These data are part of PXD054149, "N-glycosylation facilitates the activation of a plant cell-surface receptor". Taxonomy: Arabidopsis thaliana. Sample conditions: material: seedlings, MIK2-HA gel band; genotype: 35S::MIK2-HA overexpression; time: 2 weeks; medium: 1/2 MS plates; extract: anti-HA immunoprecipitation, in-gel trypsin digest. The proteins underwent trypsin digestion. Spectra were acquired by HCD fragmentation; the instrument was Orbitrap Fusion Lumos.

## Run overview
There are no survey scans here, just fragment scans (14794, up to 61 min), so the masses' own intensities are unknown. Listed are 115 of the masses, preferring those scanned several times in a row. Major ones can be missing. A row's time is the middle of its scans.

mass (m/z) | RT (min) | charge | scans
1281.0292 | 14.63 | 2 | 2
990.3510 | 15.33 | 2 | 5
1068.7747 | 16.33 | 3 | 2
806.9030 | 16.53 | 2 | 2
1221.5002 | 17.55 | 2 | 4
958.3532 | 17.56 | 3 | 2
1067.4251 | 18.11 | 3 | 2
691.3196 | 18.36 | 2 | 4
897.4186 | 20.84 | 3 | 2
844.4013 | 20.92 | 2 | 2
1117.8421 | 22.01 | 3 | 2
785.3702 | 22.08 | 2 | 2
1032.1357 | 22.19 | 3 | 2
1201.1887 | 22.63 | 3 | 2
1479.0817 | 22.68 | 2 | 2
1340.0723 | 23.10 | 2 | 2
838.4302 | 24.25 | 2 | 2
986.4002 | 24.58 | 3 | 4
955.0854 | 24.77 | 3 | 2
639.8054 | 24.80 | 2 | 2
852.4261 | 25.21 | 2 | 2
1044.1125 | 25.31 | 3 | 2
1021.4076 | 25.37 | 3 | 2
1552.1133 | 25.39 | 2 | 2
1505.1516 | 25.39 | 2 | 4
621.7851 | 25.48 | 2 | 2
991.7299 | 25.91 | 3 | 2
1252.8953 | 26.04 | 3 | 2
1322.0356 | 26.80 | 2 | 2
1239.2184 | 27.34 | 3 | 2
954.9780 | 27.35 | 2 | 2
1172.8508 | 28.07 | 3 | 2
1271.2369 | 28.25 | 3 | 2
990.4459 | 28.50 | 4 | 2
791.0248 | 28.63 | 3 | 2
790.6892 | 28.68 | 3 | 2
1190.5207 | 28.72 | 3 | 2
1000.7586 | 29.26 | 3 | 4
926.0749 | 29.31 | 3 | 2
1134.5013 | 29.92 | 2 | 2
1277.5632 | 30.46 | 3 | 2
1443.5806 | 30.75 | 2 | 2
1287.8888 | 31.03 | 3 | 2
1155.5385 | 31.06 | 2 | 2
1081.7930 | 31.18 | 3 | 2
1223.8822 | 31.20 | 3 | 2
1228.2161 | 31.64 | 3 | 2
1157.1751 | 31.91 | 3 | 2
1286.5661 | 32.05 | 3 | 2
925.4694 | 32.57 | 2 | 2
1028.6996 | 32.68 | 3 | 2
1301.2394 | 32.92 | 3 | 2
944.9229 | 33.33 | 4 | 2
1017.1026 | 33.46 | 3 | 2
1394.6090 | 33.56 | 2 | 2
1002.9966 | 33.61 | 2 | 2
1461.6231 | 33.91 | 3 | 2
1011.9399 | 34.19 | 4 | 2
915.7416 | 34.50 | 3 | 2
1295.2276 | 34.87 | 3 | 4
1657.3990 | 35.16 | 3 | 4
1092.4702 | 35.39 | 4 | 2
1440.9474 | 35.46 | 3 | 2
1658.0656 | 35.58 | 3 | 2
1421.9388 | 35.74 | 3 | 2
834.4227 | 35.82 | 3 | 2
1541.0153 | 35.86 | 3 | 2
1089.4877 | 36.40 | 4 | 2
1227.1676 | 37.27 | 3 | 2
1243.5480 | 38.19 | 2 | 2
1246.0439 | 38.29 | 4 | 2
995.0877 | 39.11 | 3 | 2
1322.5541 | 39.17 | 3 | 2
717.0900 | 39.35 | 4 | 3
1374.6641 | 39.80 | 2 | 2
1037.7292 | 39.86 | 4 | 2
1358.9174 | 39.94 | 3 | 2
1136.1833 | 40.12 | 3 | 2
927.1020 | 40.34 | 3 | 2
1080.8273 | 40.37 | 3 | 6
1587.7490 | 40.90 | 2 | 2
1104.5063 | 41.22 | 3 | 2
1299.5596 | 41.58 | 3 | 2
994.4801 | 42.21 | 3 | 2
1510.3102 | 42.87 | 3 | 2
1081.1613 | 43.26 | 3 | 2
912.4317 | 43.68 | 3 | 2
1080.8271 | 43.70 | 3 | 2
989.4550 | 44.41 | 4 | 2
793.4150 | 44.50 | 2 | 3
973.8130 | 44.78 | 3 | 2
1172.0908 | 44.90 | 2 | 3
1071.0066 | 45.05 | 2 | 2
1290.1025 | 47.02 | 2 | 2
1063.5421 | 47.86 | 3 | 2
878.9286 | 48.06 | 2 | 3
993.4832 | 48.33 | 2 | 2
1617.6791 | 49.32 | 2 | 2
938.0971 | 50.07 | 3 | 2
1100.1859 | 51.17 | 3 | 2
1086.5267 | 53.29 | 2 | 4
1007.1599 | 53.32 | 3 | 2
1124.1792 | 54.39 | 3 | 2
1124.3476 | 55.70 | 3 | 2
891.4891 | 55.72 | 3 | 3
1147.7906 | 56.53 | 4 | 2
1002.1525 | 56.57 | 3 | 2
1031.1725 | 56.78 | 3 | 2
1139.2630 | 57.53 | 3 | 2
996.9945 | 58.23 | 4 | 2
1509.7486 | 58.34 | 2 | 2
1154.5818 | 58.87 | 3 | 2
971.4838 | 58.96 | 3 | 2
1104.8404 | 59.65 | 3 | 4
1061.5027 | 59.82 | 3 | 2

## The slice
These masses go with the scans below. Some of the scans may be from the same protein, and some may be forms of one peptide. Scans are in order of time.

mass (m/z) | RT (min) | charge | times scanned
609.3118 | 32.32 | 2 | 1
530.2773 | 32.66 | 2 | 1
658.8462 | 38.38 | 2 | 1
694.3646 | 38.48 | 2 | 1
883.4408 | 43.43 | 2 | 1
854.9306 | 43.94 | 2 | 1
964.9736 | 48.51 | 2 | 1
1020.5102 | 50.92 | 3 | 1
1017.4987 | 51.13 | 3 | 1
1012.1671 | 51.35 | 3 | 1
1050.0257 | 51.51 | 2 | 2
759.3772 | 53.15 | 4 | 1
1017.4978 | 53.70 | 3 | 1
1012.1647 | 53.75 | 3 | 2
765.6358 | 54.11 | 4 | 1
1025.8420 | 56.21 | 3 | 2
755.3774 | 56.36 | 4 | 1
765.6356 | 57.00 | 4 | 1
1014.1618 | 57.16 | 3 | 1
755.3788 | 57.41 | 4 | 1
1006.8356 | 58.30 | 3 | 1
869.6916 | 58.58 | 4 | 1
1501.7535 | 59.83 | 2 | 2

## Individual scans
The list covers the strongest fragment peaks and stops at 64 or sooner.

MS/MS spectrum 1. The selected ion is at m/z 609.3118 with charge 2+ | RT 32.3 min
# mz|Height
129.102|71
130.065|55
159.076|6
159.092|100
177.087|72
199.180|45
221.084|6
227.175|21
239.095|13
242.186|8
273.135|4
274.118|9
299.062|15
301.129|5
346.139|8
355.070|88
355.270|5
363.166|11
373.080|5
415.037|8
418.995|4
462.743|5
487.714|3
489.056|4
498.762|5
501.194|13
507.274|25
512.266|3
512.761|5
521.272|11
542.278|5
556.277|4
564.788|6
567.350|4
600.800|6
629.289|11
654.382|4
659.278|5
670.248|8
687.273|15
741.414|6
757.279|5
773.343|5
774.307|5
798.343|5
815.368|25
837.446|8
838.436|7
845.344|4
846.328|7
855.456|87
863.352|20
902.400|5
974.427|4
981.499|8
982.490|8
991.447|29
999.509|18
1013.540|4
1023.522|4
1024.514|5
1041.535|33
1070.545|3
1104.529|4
Proposed peptide: LLKPDSSNWSA
Certainty: very strong, 99%
Protein: MDIS1-interacting receptor like kinase 2 (MIK2, Q8VZG8)
Fragment ions:
ion	m/z
y2	177.087
y3	363.166
y8	863.352
y9	991.447
y10	1104.529
b2	227.175
b3	355.270
b5	567.350
b6	654.382
b7	741.414
b8	855.456
b9	1041.535
b9^2+	521.272
b10^2+	564.788
y2-H2O	159.076
y8-H2O	845.344
y8-NH3	846.328
y9-NH3	974.427
y9-NH3^2+	487.714
b8-H2O	837.446
b8-NH3	838.436
b9-H2O	1023.522
b9-NH3	1024.514
b9-H2O^2+	512.266
b9-NH3^2+	512.761
b10-NH3^2+	556.277
a2	199.180
a9	1013.540
p-NH3^2+	600.800
internal LK	242.186
internal NW-CO	273.135
internal WS	274.118
internal NW	301.129
internal PDSSN	501.194
internal PDSSNW	687.273
imm. W	159.092

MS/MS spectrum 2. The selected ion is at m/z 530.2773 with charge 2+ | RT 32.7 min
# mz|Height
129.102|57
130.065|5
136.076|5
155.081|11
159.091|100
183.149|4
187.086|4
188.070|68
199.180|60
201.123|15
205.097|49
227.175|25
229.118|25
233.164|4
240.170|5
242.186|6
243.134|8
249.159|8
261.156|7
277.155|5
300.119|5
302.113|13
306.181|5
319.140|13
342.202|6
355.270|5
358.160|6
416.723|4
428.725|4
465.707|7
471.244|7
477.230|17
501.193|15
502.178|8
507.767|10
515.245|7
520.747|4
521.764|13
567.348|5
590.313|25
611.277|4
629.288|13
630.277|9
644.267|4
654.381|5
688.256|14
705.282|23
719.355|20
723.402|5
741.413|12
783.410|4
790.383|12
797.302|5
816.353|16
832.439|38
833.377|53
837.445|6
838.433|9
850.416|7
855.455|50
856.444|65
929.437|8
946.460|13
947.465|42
Relative to scan 1, the neutral mass is about 158.07 Da lighter. Recurring here: that scan's b2, b3, b5, b6, b7 and b8. Moved by the same mass: that scan's y3 to 205.097 (y1 here), y8 to 705.282 (y6 here), y9 to 833.377 (y7 here), y10 to 946.460 (y8 here).
Proposed peptide: LLKPDSSNW
Certainty: very strong, 99%
Protein: MDIS1-interacting receptor like kinase 2 (MIK2, Q8VZG8)
Fragment ions:
ion	m/z
y1	205.097
y2	319.140
y6	705.282
y7	833.377
y8	946.460
b2	227.175
b3	355.270
b5	567.348
b6	654.381
b7	741.413
b8	855.455
y1-H2O	187.086
y2-NH3	302.113
y6-NH3	688.256
y7-NH3	816.353
y8-NH3	929.437
b7-H2O	723.402
b8-H2O	837.445
b8-NH3	838.433
a2	199.180
p-NH3^2+	521.764
internal LK	242.186
internal PDS	300.119
internal PDSSN	501.193
imm. W	159.091

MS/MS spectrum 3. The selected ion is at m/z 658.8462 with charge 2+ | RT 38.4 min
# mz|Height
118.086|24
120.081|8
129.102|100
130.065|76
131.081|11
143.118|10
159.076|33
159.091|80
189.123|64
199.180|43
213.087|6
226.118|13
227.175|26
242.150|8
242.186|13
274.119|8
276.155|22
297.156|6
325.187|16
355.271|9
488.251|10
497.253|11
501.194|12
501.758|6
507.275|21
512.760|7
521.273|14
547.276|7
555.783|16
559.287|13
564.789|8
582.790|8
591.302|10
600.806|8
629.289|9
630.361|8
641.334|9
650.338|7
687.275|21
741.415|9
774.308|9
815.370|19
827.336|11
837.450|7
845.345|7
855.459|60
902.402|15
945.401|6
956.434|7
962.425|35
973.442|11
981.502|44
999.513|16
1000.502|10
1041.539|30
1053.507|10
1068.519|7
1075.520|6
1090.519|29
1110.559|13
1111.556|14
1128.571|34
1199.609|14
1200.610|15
Compared with scan 1, this peptide measures about 99.07 Da heavier. The peaks in common include that scan's b2, b3, b7, b8, b9, b9^2+ and b10^2+. Moved by the same mass: scan 1's y2 to 276.155 (y3 here), y8 to 962.425 (y9 here), y9 to 1090.519 (y10 here).
Proposed peptide: LLKPDSSNWSAV
Certainty: very strong, 99%
Protein: MDIS1-interacting receptor like kinase 2 (MIK2, Q8VZG8)
Fragment ions:
ion	m/z
y1	118.086
y2	189.123
y3	276.155
y9	962.425
y10	1090.519
b2	227.175
b3	355.271
b7	741.415
b8	855.459
b9	1041.539
b9^2+	521.273
b10	1128.571
b10^2+	564.789
b11	1199.609
y9-NH3	945.401
b8-H2O	837.450
b9-NH3^2+	512.760
b10-H2O	1110.559
b10-H2O^2+	555.783
b11-H2O^2+	591.302
a2	199.180
p-NH3^2+	650.338
internal SA-CO	131.081
internal SA	159.076
internal PD	213.087
internal LK	242.186
internal WS	274.119
internal PDSSN	501.194
internal PDSSNW	687.275
imm. W	159.091
b10-H2O M+1	1111.556
b11 M+1	1200.610

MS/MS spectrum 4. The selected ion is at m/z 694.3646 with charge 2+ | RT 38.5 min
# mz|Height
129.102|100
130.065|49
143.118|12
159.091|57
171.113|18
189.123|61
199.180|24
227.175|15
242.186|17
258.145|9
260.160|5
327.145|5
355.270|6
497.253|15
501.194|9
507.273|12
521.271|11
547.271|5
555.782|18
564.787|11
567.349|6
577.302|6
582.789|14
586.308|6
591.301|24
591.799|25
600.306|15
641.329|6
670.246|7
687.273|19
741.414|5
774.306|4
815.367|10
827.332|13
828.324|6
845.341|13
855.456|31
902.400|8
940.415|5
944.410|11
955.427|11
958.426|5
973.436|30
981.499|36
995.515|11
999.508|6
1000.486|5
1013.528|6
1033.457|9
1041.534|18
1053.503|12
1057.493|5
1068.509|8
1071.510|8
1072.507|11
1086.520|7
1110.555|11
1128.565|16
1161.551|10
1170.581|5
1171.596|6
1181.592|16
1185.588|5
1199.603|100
Relative to scan 3, the neutral mass is about 71.04 Da heavier. Recurring here: that scan's b3, b7, b8, b9, b9^2+, b10, b10^2+ and b11. Moved by the same mass: scan 3's y1 to 189.123 (y2 here), y2 to 260.160 (y3 here), y9 to 1033.457 (y10 here), y10 to 1161.551 (y11 here).
Proposed peptide: LLKPDSSNWSAVA
Certainty: very strong, 99%
Protein: MDIS1-interacting receptor like kinase 2 (MIK2, Q8VZG8)
Fragment ions:
ion	m/z
y2	189.123
y3	260.160
y10	1033.457
y11	1161.551
b2	227.175
b3	355.270
b5	567.349
b7	741.414
b8	855.456
b9	1041.534
b9^2+	521.271
b10	1128.565
b10^2+	564.787
b11	1199.603
b11^2+	600.306
y2-H2O	171.113
b10-H2O	1110.555
b10-H2O^2+	555.782
b11-H2O	1181.592
b11-H2O^2+	591.301
b12-NH3^2+	641.329
a2	199.180
internal LK	242.186
internal SAV	258.145
internal PDSSN	501.194
internal PDSSNW	687.273
imm. W	159.091
b11-H2O^2+ M+1	591.799

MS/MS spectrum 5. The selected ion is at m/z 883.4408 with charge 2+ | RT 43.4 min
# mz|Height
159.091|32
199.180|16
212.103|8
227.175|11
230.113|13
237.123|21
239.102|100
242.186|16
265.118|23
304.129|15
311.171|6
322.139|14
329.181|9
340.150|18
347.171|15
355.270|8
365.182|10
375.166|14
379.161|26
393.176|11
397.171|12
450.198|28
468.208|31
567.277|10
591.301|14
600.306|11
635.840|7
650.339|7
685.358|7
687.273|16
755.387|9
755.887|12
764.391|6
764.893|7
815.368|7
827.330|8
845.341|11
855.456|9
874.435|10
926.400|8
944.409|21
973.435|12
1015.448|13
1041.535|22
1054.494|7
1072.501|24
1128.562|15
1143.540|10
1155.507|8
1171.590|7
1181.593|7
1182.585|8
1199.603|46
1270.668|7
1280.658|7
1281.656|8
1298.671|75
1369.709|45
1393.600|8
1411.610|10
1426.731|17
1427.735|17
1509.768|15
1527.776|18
Relative to scan 4, this peptide measures about 378.15 Da heavier. The peaks in common include scan 4's b2, b3, b8, b9, b10, b11 and b11^2+. Moved by the same mass: that scan's y2 to 567.277 (y6 here), y10 to 1411.610 (y14 here).
Proposed peptide: LLKPDSSNWSAVAGTYG
Certainty: very strong, 99%
Protein: MDIS1-interacting receptor like kinase 2 (MIK2, Q8VZG8)
Fragment ions:
ion	m/z
y2	239.102
y3	340.150
y4	397.171
y5	468.208
y6	567.277
y14	1411.610
b2	227.175
b3	355.270
b8	855.456
b9	1041.535
b10	1128.562
b11	1199.603
b11^2+	600.306
b12	1298.671
b13	1369.709
b13^2+	685.358
b14	1426.731
b15	1527.776
b15^2+	764.391
y3-H2O	322.139
y4-H2O	379.161
y5-H2O	450.198
y14-H2O	1393.600
b11-H2O	1181.593
b11-NH3	1182.585
b11-H2O^2+	591.301
b12-H2O	1280.658
b12-NH3	1281.656
b15-H2O	1509.768
b15-H2O^2+	755.387
b15-NH3^2+	755.887
a2	199.180
p-H2O^2+	874.435
internal AGT-H2O	212.103
internal AGT	230.113
internal TY-CO	237.123
internal LK	242.186
internal TY	265.118
internal SAVA	329.181
internal AGTY	393.176
internal PDSSNW	687.273
imm. W	159.091
b15^2+ M+1	764.893
b14 M+1	1427.735

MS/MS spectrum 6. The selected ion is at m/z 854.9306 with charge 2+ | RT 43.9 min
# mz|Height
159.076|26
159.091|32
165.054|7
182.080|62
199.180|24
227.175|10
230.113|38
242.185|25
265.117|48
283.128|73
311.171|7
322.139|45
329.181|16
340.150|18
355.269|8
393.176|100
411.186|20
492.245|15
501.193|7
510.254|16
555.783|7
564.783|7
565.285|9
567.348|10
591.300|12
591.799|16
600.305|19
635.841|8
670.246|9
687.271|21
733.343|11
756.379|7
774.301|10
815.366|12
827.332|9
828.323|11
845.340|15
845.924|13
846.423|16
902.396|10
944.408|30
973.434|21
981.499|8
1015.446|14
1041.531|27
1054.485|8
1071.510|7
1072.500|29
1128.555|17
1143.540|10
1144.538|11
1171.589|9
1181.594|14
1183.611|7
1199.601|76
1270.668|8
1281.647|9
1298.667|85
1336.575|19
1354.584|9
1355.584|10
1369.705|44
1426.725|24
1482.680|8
Against scan 5, the neutral mass is about 57.02 Da lighter. Recurring here: scan 5's b3, b9, b10, b11, b11^2+, b12, b13 and b14. Shifted by that mass: that scan's y2 to 182.080 (y1 here), y3 to 283.128 (y2 here), y4 to 340.150 (y3 here), y5 to 411.186 (y4 here), y6 to 510.254 (y5 here).
Proposed peptide: LLKPDSSNWSAVAGTY
Certainty: very strong, 99%
Protein: MDIS1-interacting receptor like kinase 2 (MIK2, Q8VZG8)
Fragment ions:
ion	m/z
y1	182.080
y2	283.128
y3	340.150
y4	411.186
y5	510.254
y13	1354.584
y14	1482.680
b2	227.175
b3	355.269
b5	567.348
b9	1041.531
b10	1128.555
b10^2+	564.783
b11	1199.601
b11^2+	600.305
b12	1298.667
b13	1369.705
b14	1426.725
y2-H2O	265.117
y3-H2O	322.139
y4-H2O	393.176
y5-H2O	492.245
y13-H2O	1336.575
b10-H2O^2+	555.783
b11-H2O	1181.594
b11-H2O^2+	591.300
b12-NH3	1281.647
a2	199.180
a12	1270.668
p-H2O^2+	845.924
internal SA	159.076
internal AGT	230.113
internal LK	242.185
internal SAVA	329.181
internal PDSSN	501.193
internal PDSSNW	687.271
imm. W	159.091
b10^2+ M+1	565.285
b11-H2O^2+ M+1	591.799
p-H2O^2+ M+1	846.423
y13 M+1	1355.584

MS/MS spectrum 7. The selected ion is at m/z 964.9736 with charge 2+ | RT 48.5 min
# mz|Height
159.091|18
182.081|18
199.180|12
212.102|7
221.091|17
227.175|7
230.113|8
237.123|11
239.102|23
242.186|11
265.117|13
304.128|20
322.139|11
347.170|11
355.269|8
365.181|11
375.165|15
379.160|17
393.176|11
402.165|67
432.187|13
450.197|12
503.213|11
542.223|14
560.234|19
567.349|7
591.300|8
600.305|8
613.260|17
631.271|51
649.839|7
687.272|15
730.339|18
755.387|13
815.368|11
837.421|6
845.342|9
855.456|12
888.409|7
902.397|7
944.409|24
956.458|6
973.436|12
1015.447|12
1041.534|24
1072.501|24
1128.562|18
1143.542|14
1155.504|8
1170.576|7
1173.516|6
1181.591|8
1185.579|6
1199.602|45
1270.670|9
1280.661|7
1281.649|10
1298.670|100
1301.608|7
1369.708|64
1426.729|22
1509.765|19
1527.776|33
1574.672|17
Compared with scan 5, the neutral mass is about 163.07 Da heavier. Shared peaks include scan 5's b9, b10, b11, b11^2+, b12, b13, b14 and b15. Shifted by that mass: scan 5's y2 to 402.165 (y3 here), y3 to 503.213 (y4 here), y4 to 560.234 (y5 here), y5 to 631.271 (y6 here), y6 to 730.339 (y7 here).
Proposed peptide: LLKPDSSNWSAVAGTYGY
Certainty: very strong, 99%
Protein: MDIS1-interacting receptor like kinase 2 (MIK2, Q8VZG8)
Fragment ions:
ion	m/z
y1	182.081
y2	239.102
y3	402.165
y4	503.213
y5	560.234
y6	631.271
y7	730.339
y9	888.409
y15	1574.672
b2	227.175
b3	355.269
b5	567.349
b8	855.456
b9	1041.534
b10	1128.562
b11	1199.602
b11^2+	600.305
b12	1298.670
b12^2+	649.839
b13	1369.708
b14	1426.729
b15	1527.776
y2-H2O	221.091
y5-H2O	542.223
y6-H2O	613.260
b11-H2O	1181.591
b11-H2O^2+	591.300
b12-H2O	1280.661
b12-NH3	1281.649
b15-H2O	1509.765
b15-H2O^2+	755.387
a2	199.180
a12	1270.670
p-NH3^2+	956.458
internal AGT-H2O	212.102
internal AGT	230.113
internal TY-CO	237.123
internal LK	242.186
internal TY	265.117
internal GTY-H2O	304.128
internal GTY	322.139
internal GTYG	379.160
internal AGTY	393.176
internal PDSSNW	687.272
imm. W	159.091

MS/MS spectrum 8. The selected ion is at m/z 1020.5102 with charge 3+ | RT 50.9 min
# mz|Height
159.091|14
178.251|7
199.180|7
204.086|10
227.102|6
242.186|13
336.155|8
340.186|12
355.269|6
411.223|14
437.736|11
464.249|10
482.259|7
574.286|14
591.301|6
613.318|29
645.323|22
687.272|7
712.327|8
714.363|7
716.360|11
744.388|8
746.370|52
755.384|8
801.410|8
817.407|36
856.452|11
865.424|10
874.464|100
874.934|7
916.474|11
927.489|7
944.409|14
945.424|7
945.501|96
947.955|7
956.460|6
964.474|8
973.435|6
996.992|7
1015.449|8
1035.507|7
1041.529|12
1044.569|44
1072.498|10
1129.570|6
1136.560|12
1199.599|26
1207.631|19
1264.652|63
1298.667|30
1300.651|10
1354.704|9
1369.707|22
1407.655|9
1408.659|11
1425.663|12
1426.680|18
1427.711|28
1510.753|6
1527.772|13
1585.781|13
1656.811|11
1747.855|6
Proposed peptide: LLKPDSSNWSAVAGTYGYVAPE(+57.02)LAYAMK
Certainty: very weak, 20%
Could also be: LLKPDSSNWSAVAGTYGYVAPELAYAM(+57.02)K, very weak, 15%
Protein: MDIS1-interacting receptor like kinase 2 (MIK2, Q8VZG8), if the peptide is right
Fragment ions (first sequence):
ion	m/z
b3	355.269
b9	1041.529
b11	1199.599
b12	1298.667
b13	1369.707
b15	1527.772
b17	1747.855
y26-NH3^2+	1408.659
b11-H2O^2+	591.301
b15-NH3	1510.753
b15-H2O^2+	755.384
b19-NH3^2+	996.992
a2	199.180
internal PDSSNW	687.272
imm. W	159.091

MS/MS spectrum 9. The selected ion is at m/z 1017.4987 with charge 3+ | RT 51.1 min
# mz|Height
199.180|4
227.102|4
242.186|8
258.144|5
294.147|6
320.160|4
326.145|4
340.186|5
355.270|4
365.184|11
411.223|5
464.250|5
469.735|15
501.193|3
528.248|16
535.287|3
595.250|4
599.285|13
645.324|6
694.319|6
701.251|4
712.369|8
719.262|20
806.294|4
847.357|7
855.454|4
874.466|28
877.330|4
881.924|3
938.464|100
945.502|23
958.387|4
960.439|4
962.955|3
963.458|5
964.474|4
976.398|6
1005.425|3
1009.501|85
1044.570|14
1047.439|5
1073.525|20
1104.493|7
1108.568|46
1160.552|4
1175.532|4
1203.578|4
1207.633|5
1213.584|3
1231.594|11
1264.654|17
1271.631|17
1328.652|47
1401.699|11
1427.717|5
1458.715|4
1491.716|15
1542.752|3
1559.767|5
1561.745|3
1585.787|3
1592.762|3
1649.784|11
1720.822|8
Proposed peptide: LLKPDSSNW(+31.99)SAVAGTYGYVAPELAYAM(+15.99)K
Certainty: strong, 90%
Protein: MDIS1-interacting receptor like kinase 2 (MIK2, Q8VZG8)
Fragment ions:
ion	m/z
y2	294.147
y3	365.184
y4	528.248
y5	599.285
y6	712.369
y8	938.464
y8^2+	469.735
y9	1009.501
y10	1108.568
y11	1271.631
y12	1328.652
y13	1491.716
y14	1592.762
y15	1649.784
y16	1720.822
b3	355.270
b8	855.454
b9	1073.525
b10	1160.552
b11	1231.594
b13	1401.699
b14	1458.715
b15	1559.767
y4-CH4SO	464.250
y5-CH4SO	535.287
y8-CH4SO	874.466
y9-CH4SO	945.502
y10-CH4SO	1044.570
y11-CH4SO	1207.633
y12-CH4SO	1264.654
y13-CH4SO	1427.717
y15-CH4SO	1585.787
b11-H2O	1213.584
b15-NH3	1542.752
b17-NH3^2+	881.924
b18-H2O^2+	962.955
a2	199.180
internal PE	227.102
internal LK	242.186
internal SAV	258.144
internal GYV	320.160
internal PEL	340.186
internal APEL	411.223
internal PDSSN	501.193
internal PELAYA	645.324
internal PDSSNW(+31.99)	719.262
b18-H2O^2+ M+1	963.458

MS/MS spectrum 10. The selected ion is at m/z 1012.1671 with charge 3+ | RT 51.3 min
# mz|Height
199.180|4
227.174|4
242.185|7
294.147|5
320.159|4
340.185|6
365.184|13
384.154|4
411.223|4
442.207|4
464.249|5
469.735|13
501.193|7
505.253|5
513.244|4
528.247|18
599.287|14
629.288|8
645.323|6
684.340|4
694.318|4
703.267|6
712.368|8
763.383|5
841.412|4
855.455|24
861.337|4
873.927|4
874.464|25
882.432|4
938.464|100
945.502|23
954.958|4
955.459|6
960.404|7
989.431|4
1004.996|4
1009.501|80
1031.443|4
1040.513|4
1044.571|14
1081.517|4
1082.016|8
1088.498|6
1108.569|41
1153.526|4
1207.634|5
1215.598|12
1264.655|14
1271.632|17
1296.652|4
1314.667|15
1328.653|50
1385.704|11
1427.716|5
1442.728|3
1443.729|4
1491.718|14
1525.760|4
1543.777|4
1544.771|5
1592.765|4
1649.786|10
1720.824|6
Relative to scan 9, the neutral mass is about 15.99 Da lighter. The peaks in common include scan 9's y9, y10, y11, y12, y13, y14, y15 and y16. Moved by the same mass: that scan's b11 to 1215.598, b13 to 1385.704, b14 to 1442.728, b15 to 1543.777.
Proposed peptide: LLKPDSSNW(+15.99)SAVAGTYGYVAPELAYAM(+15.99)K
Certainty: moderate, 70%
Protein: MDIS1-interacting receptor like kinase 2 (MIK2, Q8VZG8), if the peptide is right
Fragment ions:
ion	m/z
y2	294.147
y3	365.184
y4	528.247
y5	599.287
y6	712.368
y7	841.412
y8	938.464
y8^2+	469.735
y9	1009.501
y9^2+	505.253
y10	1108.569
y11	1271.632
y12	1328.653
y13	1491.718
y14	1592.765
y15	1649.786
y16	1720.824
b2	227.174
b8	855.455
b11	1215.598
b12	1314.667
b13	1385.704
b14	1442.728
b15	1543.777
b17^2+	882.432
y4-CH4SO	464.249
y8-CH4SO	874.464
y9-CH4SO	945.502
y10-CH4SO	1044.571
y11-CH4SO	1207.634
y12-CH4SO	1264.655
y13-CH4SO	1427.716
y20-H2O^2+	1081.517
y20-NH3^2+	1082.016
b9-NH3	1040.513
b12-H2O	1296.652
b15-H2O	1525.760
b15-H2O^2+	763.383
b17-NH3^2+	873.927
b18-H2O^2+	954.958
b18-NH3^2+	955.459
a2	199.180
internal LK	242.185
internal GYV	320.159
internal PEL	340.185
internal YGY	384.154
internal APEL	411.223
internal PDSSN	501.193
internal PELAYA	645.323
internal PDSSNW(+15.99)	703.267
b14 M+1	1443.729
b15 M+1	1544.771

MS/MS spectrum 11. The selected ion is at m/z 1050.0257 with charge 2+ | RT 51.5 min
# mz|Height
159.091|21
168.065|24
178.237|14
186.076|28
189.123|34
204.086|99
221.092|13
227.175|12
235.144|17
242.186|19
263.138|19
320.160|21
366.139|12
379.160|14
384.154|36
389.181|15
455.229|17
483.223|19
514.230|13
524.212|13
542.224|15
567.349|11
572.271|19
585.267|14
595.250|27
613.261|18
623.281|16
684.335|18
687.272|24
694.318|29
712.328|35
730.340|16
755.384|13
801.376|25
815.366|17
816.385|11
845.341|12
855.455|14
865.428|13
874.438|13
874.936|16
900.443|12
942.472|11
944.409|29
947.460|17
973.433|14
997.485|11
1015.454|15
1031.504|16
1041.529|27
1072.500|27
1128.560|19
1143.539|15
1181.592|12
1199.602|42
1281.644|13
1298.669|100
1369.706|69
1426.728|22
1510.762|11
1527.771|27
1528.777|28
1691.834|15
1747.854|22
Against scan 7, this peptide measures about 170.10 Da heavier. Recurring here: scan 7's b8, b9, b10, b11, b12, b13, b14 and b15. Moved by the same mass: that scan's y3 to 572.271 (y5 here), y5 to 730.340 (y7 here), y6 to 801.376 (y8 here), y7 to 900.443 (y9 here).
Proposed peptide: LLKPDSSNWSAVAGTYGYVA
Certainty: very strong, 99%
Protein: MDIS1-interacting receptor like kinase 2 (MIK2, Q8VZG8)
Fragment ions:
ion	m/z
y2	189.123
y5	572.271
y7	730.340
y8	801.376
y9	900.443
b2	227.175
b5	567.349
b8	855.455
b9	1041.529
b10	1128.560
b11	1199.602
b12	1298.669
b13	1369.706
b14	1426.728
b15	1527.771
b17	1747.854
b17^2+	874.438
y7-H2O	712.328
b11-H2O	1181.592
b12-NH3	1281.644
b15-NH3	1510.762
b15-H2O^2+	755.384
b17-H2O^2+	865.428
b18-NH3^2+	947.460
internal YG	221.092
internal YV-CO	235.144
internal LK	242.186
internal YV	263.138
internal GYV	320.160
internal GTYG	379.160
internal YGY	384.154
internal YGYV	483.223
internal PDSSNW	687.272
imm. W	159.091
b17^2+ M+1	874.936
b15 M+1	1528.777

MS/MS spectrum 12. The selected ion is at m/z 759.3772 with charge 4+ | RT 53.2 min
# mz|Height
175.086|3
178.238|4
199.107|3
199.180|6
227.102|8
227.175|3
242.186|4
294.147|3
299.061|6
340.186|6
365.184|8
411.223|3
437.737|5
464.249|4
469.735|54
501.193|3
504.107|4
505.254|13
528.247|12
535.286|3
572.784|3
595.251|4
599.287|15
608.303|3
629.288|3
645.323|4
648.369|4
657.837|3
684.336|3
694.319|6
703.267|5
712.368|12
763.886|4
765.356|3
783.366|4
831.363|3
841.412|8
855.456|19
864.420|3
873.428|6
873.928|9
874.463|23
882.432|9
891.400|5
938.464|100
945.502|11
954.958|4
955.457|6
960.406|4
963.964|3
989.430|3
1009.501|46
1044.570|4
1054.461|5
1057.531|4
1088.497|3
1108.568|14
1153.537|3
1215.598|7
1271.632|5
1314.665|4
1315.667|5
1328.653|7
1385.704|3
Relative to scan 9, this peptide measures about 15.99 Da lighter. Shared peaks include scan 9's y5, y6, y8, y8^2+, y9, y10, y11 and y12. Shifted by that mass: that scan's b9 to 1057.531, b11 to 1215.598, b13 to 1385.704.
Proposed peptide: LLKPDSSNW(+15.99)SAVAGTYGYVAPELAYAM(+15.99)K
Certainty: strong, 90%
Protein: MDIS1-interacting receptor like kinase 2 (MIK2, Q8VZG8)
Fragment ions:
ion	m/z
y2	294.147
y3	365.184
y4	528.247
y5	599.287
y6	712.368
y7	841.412
y8	938.464
y8^2+	469.735
y9	1009.501
y9^2+	505.254
y10	1108.568
y11	1271.632
y12	1328.653
b2	227.175
b8	855.456
b9	1057.531
b10^2+	572.784
b11	1215.598
b11^2+	608.303
b12	1314.665
b12^2+	657.837
b13	1385.704
b17^2+	882.432
b18^2+	963.964
y4-CH4SO	464.249
y5-CH4SO	535.286
y6-CH4SO	648.369
y8-CH4SO	874.463
y8-CH4SO^2+	437.737
y9-CH4SO	945.502
y10-CH4SO	1044.570
b17-H2O^2+	873.428
b18-H2O^2+	954.958
b18-NH3^2+	955.457
a2	199.180
internal PE-CO	199.107
internal PE	227.102
internal LK	242.186
internal PEL	340.186
internal APEL	411.223
internal PDSSN	501.193
internal PELAYA	645.323
internal PDSSNW(+15.99)	703.267
b17-H2O^2+ M+1	873.928
b12 M+1	1315.667

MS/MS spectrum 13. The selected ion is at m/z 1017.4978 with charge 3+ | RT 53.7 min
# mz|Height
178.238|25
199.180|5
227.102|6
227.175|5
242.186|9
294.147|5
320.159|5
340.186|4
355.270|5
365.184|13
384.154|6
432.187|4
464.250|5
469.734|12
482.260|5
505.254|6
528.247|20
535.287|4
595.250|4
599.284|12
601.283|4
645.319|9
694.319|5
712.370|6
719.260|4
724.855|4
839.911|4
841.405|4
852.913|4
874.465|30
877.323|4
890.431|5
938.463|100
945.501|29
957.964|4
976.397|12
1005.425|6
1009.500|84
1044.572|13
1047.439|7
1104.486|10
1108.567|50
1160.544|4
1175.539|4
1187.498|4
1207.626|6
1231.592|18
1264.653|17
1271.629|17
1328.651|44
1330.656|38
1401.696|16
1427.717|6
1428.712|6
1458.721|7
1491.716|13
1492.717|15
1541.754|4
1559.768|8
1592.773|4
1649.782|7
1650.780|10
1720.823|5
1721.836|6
Same precursor as scan 9, but 3 min later. The peaks in common include scan 9's y9, y10, y11, y12, y13, y14, y15 and y16.
Proposed peptide: LLKPDSSNW(+31.99)SAVAGTYGYVAPELAYAM(+15.99)K
Certainty: moderate, 80%
Protein: MDIS1-interacting receptor like kinase 2 (MIK2, Q8VZG8), if the peptide is right
Fragment ions:
ion	m/z
y2	294.147
y3	365.184
y4	528.247
y5	599.284
y6	712.370
y7	841.405
y8	938.463
y8^2+	469.734
y9	1009.500
y9^2+	505.254
y10	1108.567
y11	1271.629
y12	1328.651
y13	1491.716
y14	1592.773
y15	1649.782
y16	1720.823
b2	227.175
b3	355.270
b11	1231.592
b12	1330.656
b13	1401.696
b14	1458.721
b15	1559.768
b17^2+	890.431
y4-CH4SO	464.250
y5-CH4SO	535.287
y8-CH4SO	874.465
y9-CH4SO	945.501
y10-CH4SO	1044.572
y11-CH4SO	1207.626
y12-CH4SO	1264.653
y13-CH4SO	1427.717
b15-H2O	1541.754
b16-H2O^2+	852.913
a2	199.180
internal PE	227.102
internal LK	242.186
internal GYV	320.159
internal PEL	340.186
internal YGY	384.154
internal PELAYA	645.319
internal PDSSNW(+31.99)	719.260
y13-CH4SO M+1	1428.712
y13 M+1	1492.717
y15 M+1	1650.780
y16 M+1	1721.836

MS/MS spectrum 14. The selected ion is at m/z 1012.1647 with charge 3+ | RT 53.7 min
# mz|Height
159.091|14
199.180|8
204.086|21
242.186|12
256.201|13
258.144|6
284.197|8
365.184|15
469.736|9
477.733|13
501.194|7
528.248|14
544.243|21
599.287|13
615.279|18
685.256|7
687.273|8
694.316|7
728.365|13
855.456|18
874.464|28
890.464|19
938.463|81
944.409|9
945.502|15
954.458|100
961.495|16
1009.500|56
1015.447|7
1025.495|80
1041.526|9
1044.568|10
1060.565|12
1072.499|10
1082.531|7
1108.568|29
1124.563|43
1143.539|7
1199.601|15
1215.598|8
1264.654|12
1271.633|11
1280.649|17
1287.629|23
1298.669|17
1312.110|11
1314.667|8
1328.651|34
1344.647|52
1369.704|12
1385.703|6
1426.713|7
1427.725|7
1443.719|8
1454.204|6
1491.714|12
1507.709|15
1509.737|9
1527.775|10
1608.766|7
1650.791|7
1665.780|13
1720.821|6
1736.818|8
Proposed peptide: none found

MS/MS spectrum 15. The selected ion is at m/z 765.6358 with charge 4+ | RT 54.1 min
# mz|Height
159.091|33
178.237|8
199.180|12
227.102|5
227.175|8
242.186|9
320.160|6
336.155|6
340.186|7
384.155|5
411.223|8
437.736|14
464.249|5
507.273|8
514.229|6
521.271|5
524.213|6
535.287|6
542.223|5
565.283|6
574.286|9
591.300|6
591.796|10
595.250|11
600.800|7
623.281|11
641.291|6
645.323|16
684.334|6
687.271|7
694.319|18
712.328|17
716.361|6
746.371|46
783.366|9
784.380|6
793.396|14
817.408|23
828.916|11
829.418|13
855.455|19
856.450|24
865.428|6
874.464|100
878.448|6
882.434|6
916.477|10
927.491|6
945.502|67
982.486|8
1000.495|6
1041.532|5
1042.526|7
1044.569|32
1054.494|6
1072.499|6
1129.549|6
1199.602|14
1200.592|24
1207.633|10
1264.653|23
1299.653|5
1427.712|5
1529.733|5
Proposed peptide: LLKPDSSNWSAVAGTYGYVAPELAYAM(+57.02)K
Certainty: very weak, 25%
Could also be: LLKPDSSNWSAVAGTYGYVAPE(+57.02)LAYAMK, very weak, 10%
Protein: MDIS1-interacting receptor like kinase 2 (MIK2, Q8VZG8), if the peptide is right
Fragment ions (first sequence):
ion	m/z
y7	882.434
b2	227.175
b8	855.455
b9	1041.532
b9^2+	521.271
b11	1199.602
y5-NH3	623.281
b11-H2O^2+	591.300
b11-NH3^2+	591.796
a2	199.180
imm. W	159.091

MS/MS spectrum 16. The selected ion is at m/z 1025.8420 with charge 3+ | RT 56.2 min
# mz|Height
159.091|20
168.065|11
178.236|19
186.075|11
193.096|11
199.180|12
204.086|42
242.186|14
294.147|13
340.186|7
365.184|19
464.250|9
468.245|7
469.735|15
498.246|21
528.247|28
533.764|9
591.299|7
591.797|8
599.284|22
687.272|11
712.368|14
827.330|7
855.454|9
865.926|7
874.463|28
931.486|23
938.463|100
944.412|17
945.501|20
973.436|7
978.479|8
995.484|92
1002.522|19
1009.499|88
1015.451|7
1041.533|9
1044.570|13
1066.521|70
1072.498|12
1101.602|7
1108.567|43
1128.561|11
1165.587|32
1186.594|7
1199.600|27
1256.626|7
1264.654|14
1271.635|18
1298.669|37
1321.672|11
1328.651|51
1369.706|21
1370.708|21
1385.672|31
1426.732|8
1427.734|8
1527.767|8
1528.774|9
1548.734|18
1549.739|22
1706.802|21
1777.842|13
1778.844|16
Compared with scan 12, this peptide measures about 41.02 Da heavier. The peaks in common include that scan's b8, y2, y3, y4, y5 and y6. Shifted by that mass: scan 12's b13 to 1426.732 (b14 here).
Proposed peptide: LLKPDSSNWSAVAGTYGYVAPE(+57.02)LAYAM(+15.99)K
Certainty: moderate, 65%
Protein: MDIS1-interacting receptor like kinase 2 (MIK2, Q8VZG8), if the peptide is right
Fragment ions:
ion	m/z
y2	294.147
y3	365.184
y4	528.247
y5	599.284
y6	712.368
y8	995.484
y8^2+	498.246
y9	1066.521
y9^2+	533.764
y10	1165.587
y11	1328.651
y12	1385.672
y13	1548.734
y15	1706.802
y16	1777.842
b8	855.454
b9	1041.533
b10	1128.561
b11	1199.600
b12	1298.669
b13	1369.706
b14	1426.732
b15	1527.767
y4-CH4SO	464.250
y8-CH4SO	931.486
y9-CH4SO	1002.522
y11-CH4SO	1264.654
y12-CH4SO	1321.672
b11-H2O^2+	591.299
b11-NH3^2+	591.797
b17-NH3^2+	865.926
a2	199.180
internal LK	242.186
internal APE(+57.02)L	468.245
internal PDSSNW	687.272
imm. W	159.091
b13 M+1	1370.708
b14 M+1	1427.734
b15 M+1	1528.774
y13 M+1	1549.739
y16 M+1	1778.844

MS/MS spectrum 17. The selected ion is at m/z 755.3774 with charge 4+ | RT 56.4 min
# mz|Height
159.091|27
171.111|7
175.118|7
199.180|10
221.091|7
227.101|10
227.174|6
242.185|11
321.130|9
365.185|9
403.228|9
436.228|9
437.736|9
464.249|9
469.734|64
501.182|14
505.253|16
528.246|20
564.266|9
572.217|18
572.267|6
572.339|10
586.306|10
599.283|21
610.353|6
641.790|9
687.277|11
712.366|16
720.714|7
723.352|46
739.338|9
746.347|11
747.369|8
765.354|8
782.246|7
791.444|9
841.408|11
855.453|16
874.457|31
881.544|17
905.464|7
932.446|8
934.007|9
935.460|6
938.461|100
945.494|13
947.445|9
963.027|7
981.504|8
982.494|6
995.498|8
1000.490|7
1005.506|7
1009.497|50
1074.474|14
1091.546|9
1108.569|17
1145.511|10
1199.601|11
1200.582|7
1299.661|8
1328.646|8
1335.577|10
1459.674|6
Relative to scan 12, the neutral mass is about 16.00 Da lighter. The peaks in common include that scan's y6, y7, y8, y8^2+, y9, y9^2+, y10 and y12. Moved by the same mass: that scan's b11 to 1199.601.
Proposed peptide: LLKPDSSNWSAVAGTYGYVAPELAYAM(+15.99)K
Certainty: strong, 90%
Protein: MDIS1-interacting receptor like kinase 2 (MIK2, Q8VZG8)
Fragment ions:
ion	m/z
y3	365.185
y4	528.246
y5	599.283
y6	712.366
y7	841.408
y8	938.461
y8^2+	469.734
y9	1009.497
y9^2+	505.253
y10	1108.569
y12	1328.646
b2	227.174
b8	855.453
b11	1199.601
b19^2+	1005.506
y4-CH4SO	464.249
y8-CH4SO	874.457
y8-CH4SO^2+	437.736
y9-CH4SO	945.494
y10-NH3	1091.546
b18-NH3^2+	947.445
a2	199.180
internal AV	171.111
internal YG	221.091
internal PE	227.101
internal LK	242.185
imm. W	159.091

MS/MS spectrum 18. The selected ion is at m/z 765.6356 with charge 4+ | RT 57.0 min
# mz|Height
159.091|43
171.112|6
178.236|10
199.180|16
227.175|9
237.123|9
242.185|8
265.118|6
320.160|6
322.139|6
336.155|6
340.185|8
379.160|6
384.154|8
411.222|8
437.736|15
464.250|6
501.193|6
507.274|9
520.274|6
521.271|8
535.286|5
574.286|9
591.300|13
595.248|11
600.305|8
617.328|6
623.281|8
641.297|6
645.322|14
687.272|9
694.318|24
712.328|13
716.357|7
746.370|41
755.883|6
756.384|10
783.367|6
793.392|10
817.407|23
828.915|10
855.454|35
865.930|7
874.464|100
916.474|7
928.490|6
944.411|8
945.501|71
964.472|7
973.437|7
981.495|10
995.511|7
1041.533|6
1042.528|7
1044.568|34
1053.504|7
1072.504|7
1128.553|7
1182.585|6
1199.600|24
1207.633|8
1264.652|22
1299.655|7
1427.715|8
Proposed peptide: LLKPDSSNWSAVAGTYGYVAPELAYAM(+57.02)K
Certainty: very weak, 25%
Could also be: LLKPDSSNWSAVAGTYGYVAPE(+57.02)LAYAMK, very weak, 10%
Protein: MDIS1-interacting receptor like kinase 2 (MIK2, Q8VZG8), if the peptide is right
Fragment ions (first sequence):
ion	m/z
b2	227.175
b8	855.454
b9	1041.533
b9^2+	521.271
b11	1199.600
b11^2+	600.305
y5-NH3	623.281
b11-NH3	1182.585
b11-H2O^2+	591.300
b15-NH3^2+	755.883
a2	199.180
internal GYV	320.160
internal GTY	322.139
internal PEL	340.185
internal GTYG	379.160
internal YGY	384.154
internal APEL	411.222
internal PDSSN	501.193
internal PELAY	574.286
internal PELAYA	645.322
internal PDSSNW	687.272
imm. W	159.091
b15-NH3^2+ M+1	756.384
b9 M+1	1042.528

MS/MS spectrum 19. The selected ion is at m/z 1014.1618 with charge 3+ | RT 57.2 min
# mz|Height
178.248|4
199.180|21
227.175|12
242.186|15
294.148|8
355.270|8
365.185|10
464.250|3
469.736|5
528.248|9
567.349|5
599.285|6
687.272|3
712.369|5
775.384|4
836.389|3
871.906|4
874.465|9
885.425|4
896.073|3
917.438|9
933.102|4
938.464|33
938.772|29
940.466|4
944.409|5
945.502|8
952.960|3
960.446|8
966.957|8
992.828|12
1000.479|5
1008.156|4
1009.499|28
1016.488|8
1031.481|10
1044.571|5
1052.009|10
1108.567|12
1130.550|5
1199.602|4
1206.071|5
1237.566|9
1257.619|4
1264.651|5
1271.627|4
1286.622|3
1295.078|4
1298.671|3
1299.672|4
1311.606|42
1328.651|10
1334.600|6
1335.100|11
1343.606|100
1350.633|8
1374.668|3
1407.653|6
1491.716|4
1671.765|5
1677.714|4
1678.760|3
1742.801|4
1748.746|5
Proposed peptide: none found

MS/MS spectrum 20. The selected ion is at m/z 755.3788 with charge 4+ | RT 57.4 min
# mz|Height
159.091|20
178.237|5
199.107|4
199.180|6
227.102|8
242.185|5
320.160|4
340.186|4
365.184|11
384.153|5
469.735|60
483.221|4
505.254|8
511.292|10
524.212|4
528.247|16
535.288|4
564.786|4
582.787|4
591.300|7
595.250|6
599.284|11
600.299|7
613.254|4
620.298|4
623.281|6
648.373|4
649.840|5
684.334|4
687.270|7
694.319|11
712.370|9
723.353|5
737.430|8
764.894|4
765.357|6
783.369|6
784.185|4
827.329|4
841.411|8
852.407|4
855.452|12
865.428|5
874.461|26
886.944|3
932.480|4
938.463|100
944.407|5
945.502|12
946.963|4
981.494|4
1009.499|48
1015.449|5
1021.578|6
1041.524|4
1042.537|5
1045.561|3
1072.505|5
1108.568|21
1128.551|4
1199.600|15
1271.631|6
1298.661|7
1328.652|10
Same precursor as scan 17. Recurring here: scan 17's y6, y7, y8, y8^2+, y9, y9^2+, y10 and y12.
Proposed peptide: LLKPDSSNWSAVAGTYGYVAPELAYAM(+15.99)K
Certainty: very strong, 99%
Protein: MDIS1-interacting receptor like kinase 2 (MIK2, Q8VZG8)
Fragment ions:
ion	m/z
y3	365.184
y4	528.247
y5	599.284
y6	712.370
y7	841.411
y8	938.463
y8^2+	469.735
y9	1009.499
y9^2+	505.254
y10	1108.568
y11	1271.631
y12	1328.652
b8	855.452
b9	1041.524
b10^2+	564.786
b11	1199.600
b11^2+	600.299
b12	1298.661
b12^2+	649.840
y5-CH4SO	535.288
y6-CH4SO	648.373
y8-CH4SO	874.461
y9-CH4SO	945.502
y16-NH3^2+	852.407
b11-H2O^2+	591.300
b17-H2O^2+	865.428
b18-H2O^2+	946.963
a2	199.180
internal PE-CO	199.107
internal PE	227.102
internal LK	242.185
internal GYV	320.160
internal PEL	340.186
internal YGY	384.153
internal YGYV	483.221
internal PDSSNW	687.270
imm. W	159.091

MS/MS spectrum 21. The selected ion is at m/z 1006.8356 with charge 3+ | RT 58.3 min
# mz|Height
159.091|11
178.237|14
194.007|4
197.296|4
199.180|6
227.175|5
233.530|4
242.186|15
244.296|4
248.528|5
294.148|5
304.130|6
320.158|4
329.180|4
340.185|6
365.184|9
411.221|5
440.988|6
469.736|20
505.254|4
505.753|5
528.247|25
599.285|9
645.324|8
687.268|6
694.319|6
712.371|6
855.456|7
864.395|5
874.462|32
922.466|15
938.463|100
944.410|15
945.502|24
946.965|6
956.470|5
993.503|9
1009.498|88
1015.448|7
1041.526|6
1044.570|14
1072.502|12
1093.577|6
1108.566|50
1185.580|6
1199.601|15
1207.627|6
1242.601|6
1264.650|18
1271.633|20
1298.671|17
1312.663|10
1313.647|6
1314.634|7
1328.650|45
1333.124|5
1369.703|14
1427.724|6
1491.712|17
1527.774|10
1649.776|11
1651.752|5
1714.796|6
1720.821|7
The same neutral mass as scan 20, at another charge. Shared peaks include scan 20's y6, y8, y8^2+, y9, y9^2+, y10, y11 and y12.
Proposed peptide: LLKPDSSNWSAVAGTYGYVAPELAYAM(+15.99)K
Certainty: very strong, 99%
Protein: MDIS1-interacting receptor like kinase 2 (MIK2, Q8VZG8)
Fragment ions:
ion	m/z
y2	294.148
y3	365.184
y4	528.247
y5	599.285
y6	712.371
y8	938.463
y8^2+	469.736
y9	1009.498
y9^2+	505.254
y10	1108.566
y11	1271.633
y12	1328.650
y13	1491.712
y15	1649.776
y16	1720.821
b2	227.175
b8	855.456
b9	1041.526
b11	1199.601
b12	1298.671
b13	1369.703
b15	1527.774
y8-CH4SO	874.462
y9-CH4SO	945.502
y10-CH4SO	1044.570
y11-CH4SO	1207.627
y12-CH4SO	1264.650
y13-CH4SO	1427.724
b18-H2O^2+	946.965
a2	199.180
internal LK	242.186
internal GYV	320.158
internal SAVA	329.180
internal PEL	340.185
internal APEL	411.221
internal PELAYA	645.324
internal PDSSNW	687.268
imm. W	159.091
y9^2+ M+1	505.753

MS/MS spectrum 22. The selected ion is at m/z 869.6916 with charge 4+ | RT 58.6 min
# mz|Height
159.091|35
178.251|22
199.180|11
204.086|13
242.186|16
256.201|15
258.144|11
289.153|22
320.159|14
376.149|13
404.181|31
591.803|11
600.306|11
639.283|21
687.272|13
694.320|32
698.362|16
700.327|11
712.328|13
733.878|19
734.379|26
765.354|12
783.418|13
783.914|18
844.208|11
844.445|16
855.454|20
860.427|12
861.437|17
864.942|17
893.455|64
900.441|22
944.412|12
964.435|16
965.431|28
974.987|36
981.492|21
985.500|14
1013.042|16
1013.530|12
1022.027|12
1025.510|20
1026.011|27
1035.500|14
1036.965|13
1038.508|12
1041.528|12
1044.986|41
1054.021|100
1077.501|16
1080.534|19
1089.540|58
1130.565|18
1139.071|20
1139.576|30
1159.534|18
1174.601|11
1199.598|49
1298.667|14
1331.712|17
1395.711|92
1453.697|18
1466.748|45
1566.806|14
Relative to scan 20, the neutral mass is about 457.25 Da heavier. Shared peaks include scan 20's b8, b9, b11, b11^2+ and b12. Shifted by that mass, divided by the ion's charge: scan 20's y4 to 985.500 (y8 here), y8 to 1395.711 (y12 here), y8^2+ to 698.362 (y12^2+ here), y9 to 1466.748 (y13 here), y9^2+ to 733.878 (y13^2+ here).
Proposed peptide: LLKPDSSNWSAVAGTYGYVAPELAYAM(+15.99)KVTEK
Certainty: strong, 90%
Protein: MDIS1-interacting receptor like kinase 2 (MIK2, Q8VZG8)
Fragment ions:
ion	m/z
y8	985.500
y12	1395.711
y12^2+	698.362
y13	1466.748
y13^2+	733.878
y14^2+	783.418
y15^2+	864.942
y16^2+	893.455
y17^2+	974.987
y18^2+	1025.510
y19^2+	1054.021
y21^2+	1139.071
y22^2+	1174.601
b8	855.454
b9	1041.528
b11	1199.598
b11^2+	600.306
b12	1298.667
b21^2+	1089.540
y2-H2O	258.144
y6-NH3	734.379
y12-CH4SO	1331.712
y19-CH4SO^2+	1022.027
y21-NH3^2+	1130.565
b21-H2O^2+	1080.534
a2	199.180
internal LK	242.186
internal GYV	320.159
internal PDSSNW	687.272
imm. W	159.091
y14^2+ M+1	783.914
y18^2+ M+1	1026.011
y21^2+ M+1	1139.576

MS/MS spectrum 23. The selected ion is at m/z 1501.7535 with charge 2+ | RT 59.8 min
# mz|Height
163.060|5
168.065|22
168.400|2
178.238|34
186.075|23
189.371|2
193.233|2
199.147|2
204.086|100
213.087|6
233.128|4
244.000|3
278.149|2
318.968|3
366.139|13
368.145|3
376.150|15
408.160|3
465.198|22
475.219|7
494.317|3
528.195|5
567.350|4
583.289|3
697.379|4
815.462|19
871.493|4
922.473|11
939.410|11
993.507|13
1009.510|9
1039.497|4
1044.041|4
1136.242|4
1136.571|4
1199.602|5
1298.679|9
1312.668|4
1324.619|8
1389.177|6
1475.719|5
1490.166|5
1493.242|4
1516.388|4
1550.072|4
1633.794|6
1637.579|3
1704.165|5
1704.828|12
Relative to scan 17, this peptide measures about 15.99 Da lighter. The peaks in common include that scan's b11. Shifted by that mass: that scan's y5 to 583.289, y8 to 922.473, y9 to 993.507, y12 to 1312.668.
Proposed peptide: LLKPDSSNWSAVAGTYGYVAPELAYAMK
Certainty: strong, 90%
Protein: MDIS1-interacting receptor like kinase 2 (MIK2, Q8VZG8)
Fragment ions:
ion	m/z
y2	278.149
y5	583.289
y8	922.473
y9	993.507
y12	1312.668
y13	1475.719
y15	1633.794
y16	1704.828
y25^2+	1324.619
b5	567.350
b11	1199.602
b12	1298.679
p-NH3^2+	1493.242

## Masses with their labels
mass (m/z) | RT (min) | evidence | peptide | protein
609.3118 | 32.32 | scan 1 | LLKPDSSNWSA | MIK2
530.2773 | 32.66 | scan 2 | LLKPDSSNW | MIK2
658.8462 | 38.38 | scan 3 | LLKPDSSNWSAV | MIK2
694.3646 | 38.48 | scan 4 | LLKPDSSNWSAVA | MIK2
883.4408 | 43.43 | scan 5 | LLKPDSSNWSAVAGTYG | MIK2
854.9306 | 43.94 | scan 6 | LLKPDSSNWSAVAGTY | MIK2
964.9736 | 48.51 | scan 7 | LLKPDSSNWSAVAGTYGY | MIK2
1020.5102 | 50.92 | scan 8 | LLKPDSSNWSAVAGTYGYVAPE(+57.02)LAYAMK (only a guess) | MIK2, if the peptide is right
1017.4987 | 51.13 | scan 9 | LLKPDSSNW(+31.99)SAVAGTYGYVAPELAYAM(+15.99)K | MIK2
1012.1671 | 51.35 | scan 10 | LLKPDSSNW(+15.99)SAVAGTYGYVAPELAYAM(+15.99)K (uncertain) | MIK2, if the peptide is right
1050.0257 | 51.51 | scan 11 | LLKPDSSNWSAVAGTYGYVA | MIK2
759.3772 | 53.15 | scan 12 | LLKPDSSNW(+15.99)SAVAGTYGYVAPELAYAM(+15.99)K | MIK2
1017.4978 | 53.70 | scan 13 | LLKPDSSNW(+31.99)SAVAGTYGYVAPELAYAM(+15.99)K (uncertain) | MIK2, if the peptide is right
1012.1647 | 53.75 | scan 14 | not assigned | -
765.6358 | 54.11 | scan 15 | LLKPDSSNWSAVAGTYGYVAPELAYAM(+57.02)K (only a guess) | MIK2, if the peptide is right
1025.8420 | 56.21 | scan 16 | LLKPDSSNWSAVAGTYGYVAPE(+57.02)LAYAM(+15.99)K (uncertain) | MIK2, if the peptide is right
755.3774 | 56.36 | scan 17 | LLKPDSSNWSAVAGTYGYVAPELAYAM(+15.99)K | MIK2
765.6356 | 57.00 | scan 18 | LLKPDSSNWSAVAGTYGYVAPELAYAM(+57.02)K (only a guess) | MIK2, if the peptide is right
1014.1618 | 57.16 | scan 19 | not assigned | -
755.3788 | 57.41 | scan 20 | LLKPDSSNWSAVAGTYGYVAPELAYAM(+15.99)K | MIK2
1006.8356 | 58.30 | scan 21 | LLKPDSSNWSAVAGTYGYVAPELAYAM(+15.99)K | MIK2
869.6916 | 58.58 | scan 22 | LLKPDSSNWSAVAGTYGYVAPELAYAM(+15.99)KVTEK | MIK2
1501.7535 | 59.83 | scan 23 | LLKPDSSNWSAVAGTYGYVAPELAYAMK | MIK2

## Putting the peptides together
- Scans 1, 2, 3, 4, 5, 6, 7, 9, 11, 12, 17, 20, 21, 22 and 23: 10 peptides of MDIS1-interacting receptor like kinase 2 (MIK2, Q8VZG8). These scans cover residues 929-960 of its 1045 residues. Scans 8, 10, 13, 15, 16 and 18 may belong here too.